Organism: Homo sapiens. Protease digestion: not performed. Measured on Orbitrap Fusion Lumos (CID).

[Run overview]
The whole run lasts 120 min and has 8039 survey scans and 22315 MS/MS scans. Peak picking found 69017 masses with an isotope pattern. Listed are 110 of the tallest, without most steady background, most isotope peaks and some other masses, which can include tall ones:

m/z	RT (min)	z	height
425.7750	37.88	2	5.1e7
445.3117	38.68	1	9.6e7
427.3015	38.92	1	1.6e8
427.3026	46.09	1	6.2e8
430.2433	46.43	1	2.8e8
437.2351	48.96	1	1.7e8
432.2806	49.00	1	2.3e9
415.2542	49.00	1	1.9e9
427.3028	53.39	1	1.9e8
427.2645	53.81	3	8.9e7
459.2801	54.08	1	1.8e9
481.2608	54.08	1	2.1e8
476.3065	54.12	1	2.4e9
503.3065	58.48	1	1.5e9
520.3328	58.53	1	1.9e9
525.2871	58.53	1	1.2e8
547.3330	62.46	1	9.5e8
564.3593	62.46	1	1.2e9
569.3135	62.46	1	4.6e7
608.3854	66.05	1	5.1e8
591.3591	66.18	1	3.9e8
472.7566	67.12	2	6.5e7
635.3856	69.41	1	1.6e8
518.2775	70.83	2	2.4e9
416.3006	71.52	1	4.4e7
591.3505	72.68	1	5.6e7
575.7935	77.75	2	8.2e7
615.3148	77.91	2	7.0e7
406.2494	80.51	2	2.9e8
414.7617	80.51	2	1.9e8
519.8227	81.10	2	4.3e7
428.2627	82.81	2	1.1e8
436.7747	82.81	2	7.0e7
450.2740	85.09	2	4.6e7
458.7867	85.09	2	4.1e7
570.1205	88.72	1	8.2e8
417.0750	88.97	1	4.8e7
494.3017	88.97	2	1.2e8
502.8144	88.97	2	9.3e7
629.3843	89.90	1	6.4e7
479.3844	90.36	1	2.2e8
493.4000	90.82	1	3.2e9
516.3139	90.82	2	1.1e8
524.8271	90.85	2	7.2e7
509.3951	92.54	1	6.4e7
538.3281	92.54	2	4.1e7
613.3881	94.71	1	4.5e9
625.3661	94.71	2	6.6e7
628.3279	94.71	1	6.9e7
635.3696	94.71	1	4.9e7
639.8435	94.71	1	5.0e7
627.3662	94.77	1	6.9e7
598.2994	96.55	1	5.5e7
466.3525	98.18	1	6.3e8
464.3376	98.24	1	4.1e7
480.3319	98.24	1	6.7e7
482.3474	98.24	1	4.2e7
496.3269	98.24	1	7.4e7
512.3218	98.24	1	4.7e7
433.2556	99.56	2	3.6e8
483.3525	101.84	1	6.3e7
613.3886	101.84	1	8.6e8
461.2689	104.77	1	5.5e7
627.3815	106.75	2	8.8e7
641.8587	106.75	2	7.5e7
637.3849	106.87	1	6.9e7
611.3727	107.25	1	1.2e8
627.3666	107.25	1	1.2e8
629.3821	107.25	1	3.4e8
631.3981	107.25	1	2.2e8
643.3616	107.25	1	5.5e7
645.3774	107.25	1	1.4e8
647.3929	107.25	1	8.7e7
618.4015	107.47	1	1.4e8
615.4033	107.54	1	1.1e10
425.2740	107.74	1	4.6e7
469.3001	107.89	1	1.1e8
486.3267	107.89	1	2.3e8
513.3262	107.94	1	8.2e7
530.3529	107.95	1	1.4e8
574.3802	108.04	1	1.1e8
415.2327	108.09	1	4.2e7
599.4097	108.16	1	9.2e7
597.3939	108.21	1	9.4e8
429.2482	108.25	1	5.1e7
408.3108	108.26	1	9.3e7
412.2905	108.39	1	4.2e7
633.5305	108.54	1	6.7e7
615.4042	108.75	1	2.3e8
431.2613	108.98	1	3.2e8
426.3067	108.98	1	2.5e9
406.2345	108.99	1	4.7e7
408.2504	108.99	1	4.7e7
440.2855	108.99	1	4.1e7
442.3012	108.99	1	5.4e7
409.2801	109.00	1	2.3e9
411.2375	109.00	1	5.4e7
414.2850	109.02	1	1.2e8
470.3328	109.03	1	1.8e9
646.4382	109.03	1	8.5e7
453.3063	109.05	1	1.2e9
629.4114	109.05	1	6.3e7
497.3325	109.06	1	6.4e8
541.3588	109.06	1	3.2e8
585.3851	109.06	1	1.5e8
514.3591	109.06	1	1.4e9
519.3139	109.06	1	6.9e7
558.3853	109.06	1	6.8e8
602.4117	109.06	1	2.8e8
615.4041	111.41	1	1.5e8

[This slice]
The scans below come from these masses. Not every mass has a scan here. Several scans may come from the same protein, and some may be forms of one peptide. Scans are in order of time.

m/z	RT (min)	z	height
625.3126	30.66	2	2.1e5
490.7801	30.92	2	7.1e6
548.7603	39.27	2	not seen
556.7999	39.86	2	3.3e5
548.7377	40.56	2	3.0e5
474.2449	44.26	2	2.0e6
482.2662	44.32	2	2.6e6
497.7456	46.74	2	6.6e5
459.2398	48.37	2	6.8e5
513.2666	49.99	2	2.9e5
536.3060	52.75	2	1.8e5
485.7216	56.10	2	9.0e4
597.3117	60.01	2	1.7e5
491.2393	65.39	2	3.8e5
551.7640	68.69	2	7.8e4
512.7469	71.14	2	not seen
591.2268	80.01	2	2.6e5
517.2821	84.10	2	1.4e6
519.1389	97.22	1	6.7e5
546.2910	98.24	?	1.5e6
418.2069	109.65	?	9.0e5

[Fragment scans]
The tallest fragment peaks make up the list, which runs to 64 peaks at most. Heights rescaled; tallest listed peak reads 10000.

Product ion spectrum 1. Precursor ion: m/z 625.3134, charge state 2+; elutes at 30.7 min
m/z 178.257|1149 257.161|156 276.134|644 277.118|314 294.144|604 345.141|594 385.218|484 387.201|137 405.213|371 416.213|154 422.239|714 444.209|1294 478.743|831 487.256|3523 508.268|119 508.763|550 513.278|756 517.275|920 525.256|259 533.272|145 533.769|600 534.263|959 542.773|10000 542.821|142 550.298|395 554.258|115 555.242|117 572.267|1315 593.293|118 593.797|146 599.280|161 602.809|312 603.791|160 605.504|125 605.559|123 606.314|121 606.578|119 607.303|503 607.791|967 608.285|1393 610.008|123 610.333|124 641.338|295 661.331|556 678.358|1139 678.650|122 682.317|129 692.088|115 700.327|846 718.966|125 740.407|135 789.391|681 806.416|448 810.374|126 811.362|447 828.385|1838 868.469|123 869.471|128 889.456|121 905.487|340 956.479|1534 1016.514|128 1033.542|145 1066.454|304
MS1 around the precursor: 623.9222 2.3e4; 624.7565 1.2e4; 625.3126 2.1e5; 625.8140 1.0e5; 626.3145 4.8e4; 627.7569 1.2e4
What each peak is:
ion	m/z
b10++	542.773
b8	828.385
b9	956.479
b5	572.267
b4	444.209
y6	678.358
b10-NH3++	534.263
y9++	517.275
b7	700.327
b9++	478.743
y3	422.239
y7-NH3	789.391
y2-H2O	276.134
y2	294.144
b10-H2O++	533.769
b3	345.141
y6-NH3	661.331
y9-NH3++	508.763
int. QKQ	385.218
y7	806.416
b8-NH3	811.362
y4	550.298
y3-NH3	405.213
y8	905.487
y2-NH3	277.118
int. QK	257.161
a4	416.213
y4-NH3	533.272
y9	1033.542
b7-H2O	682.317
y9-NH3	1016.514
b8-H2O	810.374
b5-NH3	555.242
b5-H2O	554.258
Proposed peptide: SEQVQGAQKQF
Certainty: 99%
Close rivals: n/a
Source protein: Tyrosine-protein kinase JAK1 (JAK1, P23458)

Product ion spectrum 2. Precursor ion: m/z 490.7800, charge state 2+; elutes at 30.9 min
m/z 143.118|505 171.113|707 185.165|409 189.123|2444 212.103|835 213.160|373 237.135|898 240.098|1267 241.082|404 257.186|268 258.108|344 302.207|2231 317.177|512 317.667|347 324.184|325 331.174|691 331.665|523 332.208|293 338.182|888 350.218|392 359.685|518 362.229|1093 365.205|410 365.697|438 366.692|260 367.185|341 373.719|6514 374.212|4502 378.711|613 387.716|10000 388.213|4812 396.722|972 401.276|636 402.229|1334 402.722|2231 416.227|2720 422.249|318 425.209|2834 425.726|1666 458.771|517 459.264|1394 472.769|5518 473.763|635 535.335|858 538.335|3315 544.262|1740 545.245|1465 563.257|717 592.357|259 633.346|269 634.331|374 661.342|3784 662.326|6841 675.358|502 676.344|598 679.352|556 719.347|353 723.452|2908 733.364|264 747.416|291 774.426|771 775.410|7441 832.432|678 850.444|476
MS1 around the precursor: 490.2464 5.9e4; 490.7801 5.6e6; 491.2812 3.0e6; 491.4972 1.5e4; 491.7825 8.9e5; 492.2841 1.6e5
What each peak is:
ion	m/z
b7-H2O++	387.716
b7-NH3	775.410
b6-NH3	662.326
b7-NH3++	388.213
b6-H2O	661.342
y5	538.335
y7	723.452
b8-H2O++	416.227
y2	189.123
y3	302.207
b2-H2O	240.098
y7++	362.229
b7++	396.722
int. HV	237.135
b7-H2O	774.426
b5-NH3	563.257
y2-H2O	171.113
b6-H2O++	331.174
b8-NH3	832.432
y4	401.276
b6	679.352
b6-NH3++	331.665
int. VI-CO	185.165
b2-NH3	241.082
int. HVI	350.218
int. VI	213.160
b2	258.108
int. GKHV	422.249
Proposed peptide: QEGKHVIGL
Certainty: 99%
Close rivals: n/a
Source protein: Transgelin (TAGLN, Q01995)

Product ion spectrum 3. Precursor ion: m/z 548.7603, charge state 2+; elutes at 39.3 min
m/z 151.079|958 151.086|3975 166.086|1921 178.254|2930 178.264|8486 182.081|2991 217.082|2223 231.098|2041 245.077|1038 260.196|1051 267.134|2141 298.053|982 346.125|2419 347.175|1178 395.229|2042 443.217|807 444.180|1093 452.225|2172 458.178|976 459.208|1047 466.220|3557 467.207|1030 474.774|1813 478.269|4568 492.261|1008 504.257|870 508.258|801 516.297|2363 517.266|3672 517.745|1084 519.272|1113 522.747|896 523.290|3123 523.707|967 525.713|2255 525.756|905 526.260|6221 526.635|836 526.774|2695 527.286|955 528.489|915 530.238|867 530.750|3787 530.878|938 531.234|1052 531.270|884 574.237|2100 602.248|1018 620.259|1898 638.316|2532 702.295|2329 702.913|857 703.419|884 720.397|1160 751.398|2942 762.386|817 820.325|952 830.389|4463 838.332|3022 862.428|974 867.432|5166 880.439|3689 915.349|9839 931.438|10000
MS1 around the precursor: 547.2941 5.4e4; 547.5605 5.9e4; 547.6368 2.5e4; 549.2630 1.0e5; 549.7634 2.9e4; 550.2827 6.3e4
What each peak is:
ion	m/z
b8	931.438
b7	830.389
y7	880.439
b8++	466.220
y4	523.290
y6	751.398
y5	638.316
b3	346.125
b6	702.295
b2	217.082
y2	267.134
b5	574.237
y3	395.229
y1	166.086
b4	459.208
y7-H2O	862.428
Proposed peptide: SEELDQKTF
Certainty: 99%
Close rivals: n/a
Source protein: Chromodomain-helicase-DNA-binding protein 1 (CHD1, O14646)

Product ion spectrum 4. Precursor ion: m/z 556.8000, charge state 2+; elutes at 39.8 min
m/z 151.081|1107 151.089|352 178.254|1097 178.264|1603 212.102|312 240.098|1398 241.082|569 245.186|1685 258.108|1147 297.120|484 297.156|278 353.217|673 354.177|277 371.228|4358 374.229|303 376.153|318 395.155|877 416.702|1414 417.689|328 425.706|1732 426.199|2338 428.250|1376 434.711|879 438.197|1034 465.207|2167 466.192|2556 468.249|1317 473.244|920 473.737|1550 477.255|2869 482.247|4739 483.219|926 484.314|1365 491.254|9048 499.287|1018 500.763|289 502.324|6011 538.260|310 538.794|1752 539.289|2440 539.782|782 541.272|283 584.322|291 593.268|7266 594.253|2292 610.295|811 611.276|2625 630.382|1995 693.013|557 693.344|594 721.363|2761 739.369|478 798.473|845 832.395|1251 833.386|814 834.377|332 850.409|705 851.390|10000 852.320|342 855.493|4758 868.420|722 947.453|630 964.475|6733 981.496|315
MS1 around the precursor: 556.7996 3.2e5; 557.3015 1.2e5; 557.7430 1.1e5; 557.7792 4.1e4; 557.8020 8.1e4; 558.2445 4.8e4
What each peak is:
ion	m/z
b8-NH3	851.390
b9++	491.254
b6-H2O	593.268
b9-NH3	964.475
y4	502.324
y8	855.493
b9-H2O++	482.247
int. KEL	371.228
b7-H2O	721.363
b6	611.276
b5-NH3	466.192
b8-NH3++	426.199
b6-NH3	594.253
b5-H2O	465.207
y5	630.382
b8-H2O++	425.706
y2	245.186
b2-H2O	240.098
y8++	428.250
y4-H2O	484.314
b2	258.108
int. QKEL	499.287
b5	483.219
b8++	434.711
b4-NH3	395.155
y7	798.473
b8	868.420
b8-H2O	850.409
int. KEL-H2O	353.217
b2-NH3	241.082
b3-H2O	297.120
b7	739.369
b9	981.496
y3	374.229
int. PAQ	297.156
int. GPAQ	354.177
Proposed peptide: QEGPAQKELL
Certainty: 99%
Close rivals: n/a
Source protein: RE1-silencing transcription factor (REST, Q13127)

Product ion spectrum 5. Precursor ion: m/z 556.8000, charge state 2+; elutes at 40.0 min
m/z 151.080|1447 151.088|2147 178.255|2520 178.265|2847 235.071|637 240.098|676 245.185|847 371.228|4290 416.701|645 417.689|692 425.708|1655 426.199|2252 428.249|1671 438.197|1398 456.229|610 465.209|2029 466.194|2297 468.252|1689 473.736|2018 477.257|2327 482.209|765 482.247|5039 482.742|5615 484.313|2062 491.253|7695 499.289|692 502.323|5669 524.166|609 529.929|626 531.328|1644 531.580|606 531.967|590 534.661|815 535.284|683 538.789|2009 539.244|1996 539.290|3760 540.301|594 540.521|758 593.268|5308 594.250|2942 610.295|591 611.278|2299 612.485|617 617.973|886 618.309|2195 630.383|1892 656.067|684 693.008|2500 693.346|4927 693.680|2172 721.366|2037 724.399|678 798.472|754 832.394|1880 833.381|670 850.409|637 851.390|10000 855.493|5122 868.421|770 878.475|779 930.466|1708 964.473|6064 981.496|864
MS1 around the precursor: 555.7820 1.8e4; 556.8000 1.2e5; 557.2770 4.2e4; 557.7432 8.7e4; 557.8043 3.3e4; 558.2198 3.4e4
The same precursor as scan 4 and at about the same time. The peaks in common include that scan's b9, b9++, y2, y4, y5, y7, y8 and y8++.
What each peak is:
ion	m/z
b8-NH3	851.390
b9++	491.253
b9-NH3	964.473
y4	502.323
b9-NH3++	482.742
b6-H2O	593.268
y8	855.493
b9-H2O++	482.247
int. KEL	371.228
b6-NH3	594.250
b6	611.278
b5-NH3	466.194
b8-NH3++	426.199
y4-H2O	484.313
b7-H2O	721.366
b5-H2O	465.209
y5	630.383
y8++	428.249
b8-H2O++	425.708
b9	981.496
y2	245.185
b8	868.421
y7	798.472
int. QKEL	499.289
b2-H2O	240.098
b8-H2O	850.409
Proposed peptide: QEGPAQKELL
Certainty: 99%
Close rivals: n/a
Source protein: RE1-silencing transcription factor (REST, Q13127)

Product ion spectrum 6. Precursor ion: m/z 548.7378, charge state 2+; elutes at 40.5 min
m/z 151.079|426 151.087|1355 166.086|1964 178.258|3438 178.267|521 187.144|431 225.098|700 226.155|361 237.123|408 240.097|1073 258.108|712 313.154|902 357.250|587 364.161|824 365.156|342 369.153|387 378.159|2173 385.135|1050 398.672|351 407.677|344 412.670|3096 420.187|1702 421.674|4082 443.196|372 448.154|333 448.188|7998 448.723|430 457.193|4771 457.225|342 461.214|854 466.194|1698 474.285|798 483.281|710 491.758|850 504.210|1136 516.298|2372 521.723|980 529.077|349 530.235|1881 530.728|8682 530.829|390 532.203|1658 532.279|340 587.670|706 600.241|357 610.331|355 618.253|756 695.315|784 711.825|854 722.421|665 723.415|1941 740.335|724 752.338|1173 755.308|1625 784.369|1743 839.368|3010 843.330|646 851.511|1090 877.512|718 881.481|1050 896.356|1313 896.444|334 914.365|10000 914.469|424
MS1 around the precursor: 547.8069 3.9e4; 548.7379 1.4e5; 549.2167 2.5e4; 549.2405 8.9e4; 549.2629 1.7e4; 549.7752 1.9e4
What each peak is:
ion	m/z
b9-NH3	914.365
b9-H2O++	457.193
b8-H2O++	421.674
y8	839.368
b7-H2O++	378.159
y1	166.086
y5-H2O	530.235
y8++	420.187
b9++	466.194
b5-NH3	532.203
b7-H2O	755.308
y7	752.338
b2-H2O	240.097
b4-NH3	385.135
y4	461.214
y6	695.315
b6-H2O	618.253
b2	258.108
int. SH	225.098
b8-NH3	843.330
y2	237.123
Proposed peptide: QESGFSHSAF
Certainty: 99%
Close rivals: n/a
Source protein: F-box-like/WD repeat-containing protein TBL1Y (TBL1Y, Q9BQ87) (or a close relative)

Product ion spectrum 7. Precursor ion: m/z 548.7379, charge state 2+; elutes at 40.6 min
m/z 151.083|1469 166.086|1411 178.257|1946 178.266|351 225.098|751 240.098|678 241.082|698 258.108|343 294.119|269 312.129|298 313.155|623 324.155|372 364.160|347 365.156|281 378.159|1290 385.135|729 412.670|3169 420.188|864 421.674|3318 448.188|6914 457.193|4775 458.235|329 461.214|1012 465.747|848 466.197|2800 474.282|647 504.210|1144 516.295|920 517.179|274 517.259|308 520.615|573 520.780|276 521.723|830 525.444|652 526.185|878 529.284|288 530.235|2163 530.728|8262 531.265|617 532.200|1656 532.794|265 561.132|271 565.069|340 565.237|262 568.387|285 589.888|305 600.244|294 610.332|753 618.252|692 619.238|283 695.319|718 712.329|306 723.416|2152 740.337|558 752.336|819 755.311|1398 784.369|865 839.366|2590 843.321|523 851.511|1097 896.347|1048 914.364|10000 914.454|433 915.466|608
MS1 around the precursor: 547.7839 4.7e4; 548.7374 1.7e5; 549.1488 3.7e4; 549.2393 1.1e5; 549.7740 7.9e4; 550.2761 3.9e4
Same precursor as scan 6 and at about the same time. Recurring here: scan 6's b2, b9++, y1, y4, y6, y7, y8 and y8++.
What each peak is:
ion	m/z
b9-NH3	914.364
b9-H2O++	457.193
b8-H2O++	421.674
b9++	466.197
y8	839.366
y5-H2O	530.235
b5-NH3	532.200
y1	166.086
b7-H2O	755.311
b7-H2O++	378.159
y4	461.214
y8++	420.188
y7	752.336
int. SH	225.098
b4-NH3	385.135
y6	695.319
b2-NH3	241.082
b6-H2O	618.252
b2-H2O	240.098
b8-NH3	843.321
y3	324.155
b2	258.108
int. SHS	312.129
b6-NH3	619.238
int. SHS-H2O	294.119
Proposed peptide: QESGFSHSAF
Certainty: 99%
Close rivals: n/a
Source protein: F-box-like/WD repeat-containing protein TBL1Y (TBL1Y, Q9BQ87) (or a close relative)

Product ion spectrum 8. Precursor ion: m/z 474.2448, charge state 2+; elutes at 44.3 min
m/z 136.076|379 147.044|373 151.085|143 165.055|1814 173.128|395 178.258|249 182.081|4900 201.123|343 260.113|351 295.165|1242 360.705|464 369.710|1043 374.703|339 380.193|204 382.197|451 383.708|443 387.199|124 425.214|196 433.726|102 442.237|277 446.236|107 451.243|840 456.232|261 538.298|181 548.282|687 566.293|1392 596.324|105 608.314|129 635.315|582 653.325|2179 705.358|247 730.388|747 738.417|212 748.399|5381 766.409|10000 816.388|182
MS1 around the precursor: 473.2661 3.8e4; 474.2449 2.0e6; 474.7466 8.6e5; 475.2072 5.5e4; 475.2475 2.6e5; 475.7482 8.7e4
What each peak is:
ion	m/z
b7	766.409
b7-H2O	748.399
y1	182.081
b6	653.325
b5	566.293
y2	295.165
b5-H2O	548.282
b6-H2O	635.315
y3	382.197
b7++	383.708
int. SL-CO	173.128
imm Y	136.076
int. SL	201.123
b7-H2O++	374.703
y6	705.358
a7	738.417
b3	380.193
y7-H2O	816.388
a5	538.298
Proposed peptide: LEHSVSLY
Certainty: 99%
Close rivals: n/a
Source protein: Zinc finger protein Gfi-1b (GFI1B, Q5VTD9)

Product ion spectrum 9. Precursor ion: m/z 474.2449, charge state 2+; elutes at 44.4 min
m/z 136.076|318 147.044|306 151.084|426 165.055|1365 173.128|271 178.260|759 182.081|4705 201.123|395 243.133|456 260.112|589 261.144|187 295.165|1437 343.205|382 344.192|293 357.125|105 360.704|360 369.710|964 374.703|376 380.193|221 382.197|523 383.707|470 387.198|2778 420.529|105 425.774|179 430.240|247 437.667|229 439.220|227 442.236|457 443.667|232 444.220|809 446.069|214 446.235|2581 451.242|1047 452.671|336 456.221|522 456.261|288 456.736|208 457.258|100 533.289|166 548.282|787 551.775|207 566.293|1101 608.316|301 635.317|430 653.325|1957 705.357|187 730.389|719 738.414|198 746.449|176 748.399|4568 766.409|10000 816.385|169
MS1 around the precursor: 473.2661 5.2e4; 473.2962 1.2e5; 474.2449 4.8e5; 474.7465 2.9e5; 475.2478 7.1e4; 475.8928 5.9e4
Same precursor as scan 8 and at about the same time. Shared peaks include scan 8's b5, b6, b7, b7++, y1, y2, y3 and y6.
What each peak is:
ion	m/z
b7	766.409
y1	182.081
b7-H2O	748.399
b6	653.325
y2	295.165
b5	566.293
b5-H2O	548.282
y3	382.197
b7++	383.707
b2	243.133
b6-H2O	635.317
int. SL	201.123
b7-H2O++	374.703
imm Y	136.076
int. SL-CO	173.128
b3	380.193
a7	738.414
y6	705.357
y7-H2O	816.385
Proposed peptide: LEHSVSLY
Certainty: 98%
Close rivals: n/a
Source protein: Zinc finger protein Gfi-1b (GFI1B, Q5VTD9)

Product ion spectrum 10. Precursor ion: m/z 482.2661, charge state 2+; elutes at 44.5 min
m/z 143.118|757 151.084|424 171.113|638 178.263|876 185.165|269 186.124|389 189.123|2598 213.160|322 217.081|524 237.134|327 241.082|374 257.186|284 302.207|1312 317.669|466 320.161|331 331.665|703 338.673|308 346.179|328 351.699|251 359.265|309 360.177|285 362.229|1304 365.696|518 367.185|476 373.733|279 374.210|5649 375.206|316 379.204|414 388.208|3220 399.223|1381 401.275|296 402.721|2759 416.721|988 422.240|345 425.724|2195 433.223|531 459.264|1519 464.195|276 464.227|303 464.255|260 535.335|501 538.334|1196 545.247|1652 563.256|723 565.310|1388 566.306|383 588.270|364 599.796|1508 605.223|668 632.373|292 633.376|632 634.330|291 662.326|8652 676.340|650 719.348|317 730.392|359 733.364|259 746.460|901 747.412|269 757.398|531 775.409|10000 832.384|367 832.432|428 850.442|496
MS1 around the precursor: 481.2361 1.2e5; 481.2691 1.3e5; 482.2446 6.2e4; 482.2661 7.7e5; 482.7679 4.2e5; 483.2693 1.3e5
Compared with scan 2, this peptide measures about 17.03 Da lighter. Recurring here: that scan's y2, y3, y4, y5 and y7++. Moved by the same mass, divided by the ion's charge: that scan's b2 to 241.082, b6 to 662.326, b7++ to 388.208.
What each peak is:
ion	m/z
b7	775.409
b6	662.326
b7++	388.208
y2	189.123
b5-H2O	545.247
y3	302.207
y7++	362.229
y5	538.334
b8++	416.721
b5	563.256
b6++	331.665
y2-H2O	171.113
b7-H2O	757.398
b8	832.432
b7-H2O++	379.204
int. GK	186.124
b2	241.082
int. HV	237.134
int. VI	213.160
y4	401.275
a6	634.330
a7	747.412
int. VI-CO	185.165
Proposed peptide: (-17.03)-QEGKHVIGL
Certainty: 99%
Close rivals: n/a
Source protein: Transgelin (TAGLN, Q01995)

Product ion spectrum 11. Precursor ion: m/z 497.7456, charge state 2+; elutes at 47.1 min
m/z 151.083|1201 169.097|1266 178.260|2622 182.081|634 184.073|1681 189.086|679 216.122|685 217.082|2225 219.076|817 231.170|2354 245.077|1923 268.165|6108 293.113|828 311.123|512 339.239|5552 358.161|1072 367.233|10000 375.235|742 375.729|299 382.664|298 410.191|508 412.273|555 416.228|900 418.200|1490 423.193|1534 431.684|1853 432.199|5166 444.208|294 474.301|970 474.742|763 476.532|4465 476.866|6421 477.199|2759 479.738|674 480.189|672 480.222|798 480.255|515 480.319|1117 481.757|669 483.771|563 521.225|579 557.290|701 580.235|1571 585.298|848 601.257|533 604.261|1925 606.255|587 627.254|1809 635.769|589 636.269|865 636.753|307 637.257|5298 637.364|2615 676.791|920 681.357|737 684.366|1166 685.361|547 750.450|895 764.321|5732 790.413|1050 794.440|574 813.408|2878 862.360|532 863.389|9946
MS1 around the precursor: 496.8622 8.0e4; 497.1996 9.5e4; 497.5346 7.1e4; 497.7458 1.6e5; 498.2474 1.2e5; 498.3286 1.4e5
What each peak is:
ion	m/z
b7	813.408
b2	217.082
y2-NH3	293.113
b5	557.290
a2	189.086
y1	182.081
b4	444.208
Proposed peptide: SEVQLQQY
Certainty: 85%
Close rivals: n/a
Source protein: Activated CDC42 kinase 1 (TNK2, Q07912)

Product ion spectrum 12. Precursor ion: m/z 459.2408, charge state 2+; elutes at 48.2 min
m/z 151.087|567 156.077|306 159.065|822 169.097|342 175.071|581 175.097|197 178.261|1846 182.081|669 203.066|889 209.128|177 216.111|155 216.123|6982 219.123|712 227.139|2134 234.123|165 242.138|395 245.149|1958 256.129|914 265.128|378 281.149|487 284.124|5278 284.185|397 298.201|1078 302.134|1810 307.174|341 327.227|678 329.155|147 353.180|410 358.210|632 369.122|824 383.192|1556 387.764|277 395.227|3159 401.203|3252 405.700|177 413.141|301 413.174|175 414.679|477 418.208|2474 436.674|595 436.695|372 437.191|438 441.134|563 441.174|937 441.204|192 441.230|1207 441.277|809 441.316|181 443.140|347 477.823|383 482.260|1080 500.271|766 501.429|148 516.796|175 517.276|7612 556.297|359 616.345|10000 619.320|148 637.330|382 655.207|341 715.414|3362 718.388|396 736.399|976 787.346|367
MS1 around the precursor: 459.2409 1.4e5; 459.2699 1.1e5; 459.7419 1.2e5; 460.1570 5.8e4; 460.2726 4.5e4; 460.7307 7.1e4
What each peak is:
ion	m/z
y5	616.345
y4	517.276
b3-H2O	284.124
y6	715.414
b4	401.203
y3	418.208
b3	302.134
b4-H2O	383.192
b5-H2O	482.260
b7	736.399
b2	203.066
b5	500.271
y1	182.081
y6++	358.210
a2	175.071
y2	281.149
b7-H2O	718.388
b6	637.330
b6-H2O	619.320
Proposed peptide: DSVVVHVY
Certainty: 99%
Close rivals: n/a
Source protein: Ubiquitin carboxyl-terminal hydrolase 19 (USP19, O94966)

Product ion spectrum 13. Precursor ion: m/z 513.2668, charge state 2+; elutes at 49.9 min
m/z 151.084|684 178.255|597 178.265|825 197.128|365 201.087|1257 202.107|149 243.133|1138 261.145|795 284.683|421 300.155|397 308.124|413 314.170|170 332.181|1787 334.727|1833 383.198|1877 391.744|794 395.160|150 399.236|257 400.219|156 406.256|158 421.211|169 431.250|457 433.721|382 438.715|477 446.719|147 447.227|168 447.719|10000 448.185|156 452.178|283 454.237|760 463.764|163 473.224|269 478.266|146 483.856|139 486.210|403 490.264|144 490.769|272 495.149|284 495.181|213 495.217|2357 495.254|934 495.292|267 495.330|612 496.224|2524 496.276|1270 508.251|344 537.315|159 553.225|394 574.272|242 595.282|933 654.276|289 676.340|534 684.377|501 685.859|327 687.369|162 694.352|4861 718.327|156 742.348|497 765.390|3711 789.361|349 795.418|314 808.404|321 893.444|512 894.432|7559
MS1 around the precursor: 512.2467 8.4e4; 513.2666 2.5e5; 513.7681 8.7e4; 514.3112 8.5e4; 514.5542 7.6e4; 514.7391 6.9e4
What each peak is:
ion	m/z
b8++	447.719
b8	894.432
b6	694.352
b7	765.390
b7++	383.198
y3	332.181
int. AE	201.087
y2-H2O	243.133
b5	595.282
y2	261.145
b6-H2O	676.340
b8-H2O++	438.715
y4	431.250
int. VAE	300.155
b4	508.251
y3-H2O	314.170
Proposed peptide: HEQLSVAEI
Certainty: 99%
Close rivals: n/a
Source protein: Tubulin alpha-1A chain (TUBA1A, Q71U36) (or a close relative)

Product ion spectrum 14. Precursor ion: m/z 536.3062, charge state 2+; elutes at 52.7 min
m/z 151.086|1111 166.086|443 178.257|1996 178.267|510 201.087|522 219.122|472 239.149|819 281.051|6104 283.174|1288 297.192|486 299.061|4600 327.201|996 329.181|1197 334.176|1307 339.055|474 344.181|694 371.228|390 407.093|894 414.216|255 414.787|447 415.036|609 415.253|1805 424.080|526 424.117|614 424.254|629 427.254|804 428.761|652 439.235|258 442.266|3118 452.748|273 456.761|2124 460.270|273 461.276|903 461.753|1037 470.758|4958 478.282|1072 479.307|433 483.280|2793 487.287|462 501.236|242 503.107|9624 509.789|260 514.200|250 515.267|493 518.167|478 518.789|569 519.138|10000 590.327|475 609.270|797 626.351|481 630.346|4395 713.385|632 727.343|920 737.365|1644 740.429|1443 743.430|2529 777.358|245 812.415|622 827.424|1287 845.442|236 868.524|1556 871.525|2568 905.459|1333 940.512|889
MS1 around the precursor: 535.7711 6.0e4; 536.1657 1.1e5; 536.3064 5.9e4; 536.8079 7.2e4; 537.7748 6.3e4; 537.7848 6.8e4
What each peak is:
ion	m/z
b9++	470.758
y6	630.346
b4	442.266
y8	871.525
y7	743.430
b8	827.424
b3	329.181
b9-H2O++	461.753
b9	940.512
b7	713.385
b4-H2O	424.254
b2	201.087
b6	626.351
int. EKL	371.228
b8++	414.216
Proposed peptide: AEKLPSSNLL
Certainty: 99%
Close rivals: n/a
Source protein: Starch-binding domain-containing protein 1 (STBD1, O95210)

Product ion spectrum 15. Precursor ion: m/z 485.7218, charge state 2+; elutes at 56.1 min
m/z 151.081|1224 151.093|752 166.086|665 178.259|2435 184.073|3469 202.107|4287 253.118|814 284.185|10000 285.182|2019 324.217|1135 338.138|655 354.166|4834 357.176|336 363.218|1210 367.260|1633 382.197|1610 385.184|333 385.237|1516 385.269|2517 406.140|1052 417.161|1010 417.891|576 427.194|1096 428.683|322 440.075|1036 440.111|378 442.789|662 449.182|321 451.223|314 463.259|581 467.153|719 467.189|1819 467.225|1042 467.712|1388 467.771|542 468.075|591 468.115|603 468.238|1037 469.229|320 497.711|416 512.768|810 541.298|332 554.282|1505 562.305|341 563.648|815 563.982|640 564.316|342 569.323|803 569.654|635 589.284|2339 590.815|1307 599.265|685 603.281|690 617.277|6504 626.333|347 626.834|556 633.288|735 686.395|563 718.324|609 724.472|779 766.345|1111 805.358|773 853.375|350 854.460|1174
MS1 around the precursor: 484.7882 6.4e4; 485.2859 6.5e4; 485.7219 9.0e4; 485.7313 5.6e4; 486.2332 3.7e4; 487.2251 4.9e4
What each peak is:
ion	m/z
b6	617.277
y3	354.166
a6	589.284
y5	554.282
b4	417.161
y2	253.118
b8	805.358
b6-H2O	599.265
y1	166.086
b7	718.324
Proposed peptide: SEAESITSF
Certainty: 99%
Close rivals: n/a
Source protein: Protein polybromo-1 (PBRM1, Q86U86)

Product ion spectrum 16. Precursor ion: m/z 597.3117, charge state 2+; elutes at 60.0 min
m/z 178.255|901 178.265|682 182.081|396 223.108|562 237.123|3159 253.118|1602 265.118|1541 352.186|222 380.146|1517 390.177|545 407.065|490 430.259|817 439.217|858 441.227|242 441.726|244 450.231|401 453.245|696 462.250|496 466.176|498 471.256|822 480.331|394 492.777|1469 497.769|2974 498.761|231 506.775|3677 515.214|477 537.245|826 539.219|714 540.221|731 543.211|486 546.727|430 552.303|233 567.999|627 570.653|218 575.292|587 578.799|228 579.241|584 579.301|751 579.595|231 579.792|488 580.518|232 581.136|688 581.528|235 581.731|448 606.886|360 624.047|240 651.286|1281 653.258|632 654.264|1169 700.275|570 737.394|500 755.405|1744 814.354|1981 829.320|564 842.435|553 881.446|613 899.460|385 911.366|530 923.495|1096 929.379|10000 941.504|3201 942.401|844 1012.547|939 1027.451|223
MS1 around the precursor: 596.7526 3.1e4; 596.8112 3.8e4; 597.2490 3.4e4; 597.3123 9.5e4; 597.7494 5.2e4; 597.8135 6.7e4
What each peak is:
ion	m/z
b9++	506.775
b8	941.504
b9-H2O++	497.769
b6	755.405
y2	253.118
b8-H2O	923.495
b9	1012.547
y4	439.217
b8++	471.256
b7	842.435
b6-H2O	737.394
b8-H2O++	462.250
y1	182.081
y5	552.303
y3	352.186
Proposed peptide: EERNLLSVAY
Certainty: 99%
Close rivals: n/a
Source protein: 14-3-3 protein gamma (YWHAG, P61981) (or a close relative)
Probable co-eluting peptide: TYDYNFHSF/2 at m/z 597.25, with b2 265.118, b3 380.146, y3 390.177, y4 537.245, b4 543.211, y5 651.286, y6 814.354, y7 929.379

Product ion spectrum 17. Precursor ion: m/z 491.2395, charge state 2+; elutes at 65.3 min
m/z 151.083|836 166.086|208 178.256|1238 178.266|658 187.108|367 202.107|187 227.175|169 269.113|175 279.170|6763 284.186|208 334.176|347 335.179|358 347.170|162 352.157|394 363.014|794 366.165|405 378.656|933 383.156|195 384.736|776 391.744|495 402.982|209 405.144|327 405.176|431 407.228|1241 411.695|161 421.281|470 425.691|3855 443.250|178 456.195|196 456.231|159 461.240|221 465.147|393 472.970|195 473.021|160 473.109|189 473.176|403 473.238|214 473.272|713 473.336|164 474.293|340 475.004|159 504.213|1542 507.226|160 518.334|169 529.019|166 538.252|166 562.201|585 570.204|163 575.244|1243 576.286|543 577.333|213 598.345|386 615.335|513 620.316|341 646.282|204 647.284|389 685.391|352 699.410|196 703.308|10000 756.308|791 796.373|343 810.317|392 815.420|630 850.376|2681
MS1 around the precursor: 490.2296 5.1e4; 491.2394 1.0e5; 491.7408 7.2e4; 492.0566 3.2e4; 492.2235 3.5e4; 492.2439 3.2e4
What each peak is:
ion	m/z
b6	703.308
y2	279.170
b7	850.376
b4	504.213
b5	575.244
y3	407.228
b3	405.144
y4-NH3	461.240
y5	577.333
int. AQF	347.170
Proposed peptide: M(+15.99)EQVAQFL
Certainty: 99%
Close rivals: n/a
Source protein: Transgelin (TAGLN, Q01995)

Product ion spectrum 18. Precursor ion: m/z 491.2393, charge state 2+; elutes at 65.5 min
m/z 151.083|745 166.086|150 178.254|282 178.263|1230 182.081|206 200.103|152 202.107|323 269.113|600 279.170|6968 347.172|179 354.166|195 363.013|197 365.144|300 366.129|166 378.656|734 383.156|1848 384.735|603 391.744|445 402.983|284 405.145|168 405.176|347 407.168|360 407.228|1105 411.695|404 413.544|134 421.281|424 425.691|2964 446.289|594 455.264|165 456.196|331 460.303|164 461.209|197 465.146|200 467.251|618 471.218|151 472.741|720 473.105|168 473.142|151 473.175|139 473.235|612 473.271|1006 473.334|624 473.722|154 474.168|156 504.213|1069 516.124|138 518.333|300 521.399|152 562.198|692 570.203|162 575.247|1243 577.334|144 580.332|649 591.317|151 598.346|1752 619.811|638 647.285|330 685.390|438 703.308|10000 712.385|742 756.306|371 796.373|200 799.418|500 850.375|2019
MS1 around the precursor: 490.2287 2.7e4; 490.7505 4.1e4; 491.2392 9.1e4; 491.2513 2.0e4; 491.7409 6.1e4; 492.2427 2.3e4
The same precursor as scan 17 and at about the same time. Shared peaks include that scan's b3, b4, b5, b6, b7, y2, y3 and y5.
What each peak is:
ion	m/z
b6	703.308
y2	279.170
b7	850.375
b5	575.247
y3	407.228
b4	504.213
int. AQF	347.172
b3	405.145
int. AQ	200.103
y5	577.334
Proposed peptide: M(+15.99)EQVAQFL
Certainty: 99%
Close rivals: n/a
Source protein: Transgelin (TAGLN, Q01995)

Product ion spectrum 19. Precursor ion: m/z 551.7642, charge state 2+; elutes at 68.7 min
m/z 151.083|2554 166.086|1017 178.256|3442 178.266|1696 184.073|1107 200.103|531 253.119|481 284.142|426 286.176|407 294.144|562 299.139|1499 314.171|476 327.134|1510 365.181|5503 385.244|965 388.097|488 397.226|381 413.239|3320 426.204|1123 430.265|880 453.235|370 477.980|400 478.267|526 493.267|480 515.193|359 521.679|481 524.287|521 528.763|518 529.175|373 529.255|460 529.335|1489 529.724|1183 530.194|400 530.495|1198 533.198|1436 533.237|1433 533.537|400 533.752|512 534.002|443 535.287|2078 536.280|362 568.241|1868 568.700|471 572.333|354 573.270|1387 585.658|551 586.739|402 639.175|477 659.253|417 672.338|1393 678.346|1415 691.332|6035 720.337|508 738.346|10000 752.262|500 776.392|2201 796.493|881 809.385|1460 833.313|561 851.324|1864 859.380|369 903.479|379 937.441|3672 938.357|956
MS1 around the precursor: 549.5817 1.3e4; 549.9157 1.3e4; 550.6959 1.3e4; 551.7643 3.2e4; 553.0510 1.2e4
What each peak is:
ion	m/z
b7	738.346
y3	365.181
b9	937.441
y8	776.392
y5	535.287
b5	568.241
b2	327.134
a2	299.139
b8	809.385
y1	166.086
y2	294.144
y4	478.267
b7-H2O	720.337
Proposed peptide: YYPGSGIAQF
Certainty: 99%
Close rivals: n/a
Source protein: Vitamin K-dependent protein S (PROS1, P07225)

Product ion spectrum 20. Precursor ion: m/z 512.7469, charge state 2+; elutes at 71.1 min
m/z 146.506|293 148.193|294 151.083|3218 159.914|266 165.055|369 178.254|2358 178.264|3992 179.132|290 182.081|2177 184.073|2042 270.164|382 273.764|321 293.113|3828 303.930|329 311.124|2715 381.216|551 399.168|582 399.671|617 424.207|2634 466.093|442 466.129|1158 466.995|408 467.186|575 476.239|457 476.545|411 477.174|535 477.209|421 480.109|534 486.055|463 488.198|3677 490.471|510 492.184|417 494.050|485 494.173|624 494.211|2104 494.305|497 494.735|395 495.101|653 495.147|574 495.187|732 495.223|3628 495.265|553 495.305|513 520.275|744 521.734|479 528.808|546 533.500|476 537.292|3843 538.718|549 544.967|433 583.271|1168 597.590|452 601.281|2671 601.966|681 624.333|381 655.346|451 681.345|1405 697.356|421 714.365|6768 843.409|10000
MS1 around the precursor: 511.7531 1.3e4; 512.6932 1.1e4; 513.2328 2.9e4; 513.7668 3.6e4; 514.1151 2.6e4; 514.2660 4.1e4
What each peak is:
ion	m/z
b8	843.409
b7	714.365
y4	537.292
y2-H2O	293.113
b5	488.198
y2	311.124
b6	601.281
y3	424.207
y1	182.081
y6	681.345
b6-H2O	583.271
Proposed peptide: DEVGSLIEY
Certainty: 65%
Close rivals: KDDEIIEY (prob. 20%); DDKELIEY (prob. 15%)
More than one sequence is compatible with the scan.
Source protein: Integrin alpha-6 (ITGA6, P23229), if the peptide is right

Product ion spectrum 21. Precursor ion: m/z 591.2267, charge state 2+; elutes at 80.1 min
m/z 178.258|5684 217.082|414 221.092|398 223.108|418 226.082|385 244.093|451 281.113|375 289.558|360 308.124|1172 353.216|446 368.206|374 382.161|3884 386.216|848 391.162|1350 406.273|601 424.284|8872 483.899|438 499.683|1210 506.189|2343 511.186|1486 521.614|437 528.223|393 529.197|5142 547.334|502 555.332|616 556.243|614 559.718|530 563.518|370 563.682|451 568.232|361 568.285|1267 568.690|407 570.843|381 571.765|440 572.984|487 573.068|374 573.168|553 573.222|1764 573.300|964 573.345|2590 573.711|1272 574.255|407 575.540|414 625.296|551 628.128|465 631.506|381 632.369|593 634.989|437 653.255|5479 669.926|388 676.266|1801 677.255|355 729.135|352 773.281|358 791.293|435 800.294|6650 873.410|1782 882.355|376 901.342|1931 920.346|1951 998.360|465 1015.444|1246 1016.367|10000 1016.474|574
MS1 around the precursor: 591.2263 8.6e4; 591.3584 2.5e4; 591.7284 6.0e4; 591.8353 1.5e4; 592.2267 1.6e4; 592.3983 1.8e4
What each peak is:
ion	m/z
b8	1016.367
b6	800.294
b5	653.255
y4	529.197
y3	382.161
b4	506.189
y7-H2O	920.346
b7	901.342
y5	676.266
y4-H2O	511.186
b3	391.162
b8-H2O	998.360
b2	244.093
y6	791.293
int. TD	217.082
b2-H2O	226.082
y2	281.113
y6-H2O	773.281
Proposed peptide: NEFDFM(+15.99)TDF
Certainty: 99%
Close rivals: n/a
Source protein: Cbp/p300-interacting transactivator 2 (CITED2, Q99967)

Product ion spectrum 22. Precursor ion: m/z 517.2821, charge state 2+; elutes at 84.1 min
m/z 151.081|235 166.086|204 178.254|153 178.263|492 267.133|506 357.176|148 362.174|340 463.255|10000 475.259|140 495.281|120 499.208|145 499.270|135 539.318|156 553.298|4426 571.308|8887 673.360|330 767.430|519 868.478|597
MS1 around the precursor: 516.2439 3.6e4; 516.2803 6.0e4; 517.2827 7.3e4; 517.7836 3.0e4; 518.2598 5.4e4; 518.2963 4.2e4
What each peak is:
ion	m/z
y4	463.255
b5	571.308
b5-H2O	553.298
b8	868.478
b7	767.430
y2	267.133
y1	166.086
b3	357.176
Proposed peptide: NEITIPVTF
Certainty: 99%
Close rivals: n/a
Source protein: Heat shock protein beta-1 (HSPB1, P04792)

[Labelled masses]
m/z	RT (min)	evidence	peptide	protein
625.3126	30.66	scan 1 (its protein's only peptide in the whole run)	SEQVQGAQKQF	JAK1 (rests on one peptide)
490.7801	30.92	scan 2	QEGKHVIGL	TAGLN
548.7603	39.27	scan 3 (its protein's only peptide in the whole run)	SEELDQKTF	CHD1 (rests on one peptide)
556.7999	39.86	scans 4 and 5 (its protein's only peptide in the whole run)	QEGPAQKELL	REST (rests on one peptide)
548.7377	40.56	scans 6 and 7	QESGFSHSAF	TBL1Y (or a close relative)
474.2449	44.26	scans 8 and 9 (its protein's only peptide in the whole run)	LEHSVSLY	GFI1B (rests on one peptide)
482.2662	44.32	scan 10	(-17.03)-QEGKHVIGL	TAGLN
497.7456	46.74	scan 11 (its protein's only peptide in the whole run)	SEVQLQQY	TNK2 (rests on one peptide)
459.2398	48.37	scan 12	DSVVVHVY	USP19
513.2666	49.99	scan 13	HEQLSVAEI	TUBA1A (or a close relative)
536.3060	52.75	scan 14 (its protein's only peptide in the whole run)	AEKLPSSNLL	STBD1 (rests on one peptide)
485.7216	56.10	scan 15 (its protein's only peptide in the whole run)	SEAESITSF	PBRM1 (rests on one peptide)
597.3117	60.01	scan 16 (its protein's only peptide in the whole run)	EERNLLSVAY	YWHAG (or a close relative) (rests on one peptide)
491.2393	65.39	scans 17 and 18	M(+15.99)EQVAQFL	TAGLN
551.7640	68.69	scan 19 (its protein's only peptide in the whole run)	YYPGSGIAQF	PROS1 (rests on one peptide)
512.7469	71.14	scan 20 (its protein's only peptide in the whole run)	DEVGSLIEY (uncertain)	ITGA6, if the peptide is right (rests on one peptide)
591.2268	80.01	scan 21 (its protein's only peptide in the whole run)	NEFDFM(+15.99)TDF	CITED2 (rests on one peptide)
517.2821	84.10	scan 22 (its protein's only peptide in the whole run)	NEITIPVTF	HSPB1 (rests on one peptide)
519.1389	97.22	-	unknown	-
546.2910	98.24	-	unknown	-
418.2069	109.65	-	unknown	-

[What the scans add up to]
- Scans 2, 10, 17 and 18: 2 peptides of Transgelin (TAGLN, Q01995). These scans cover residues 91-98 and 169-177 of its 201 residues.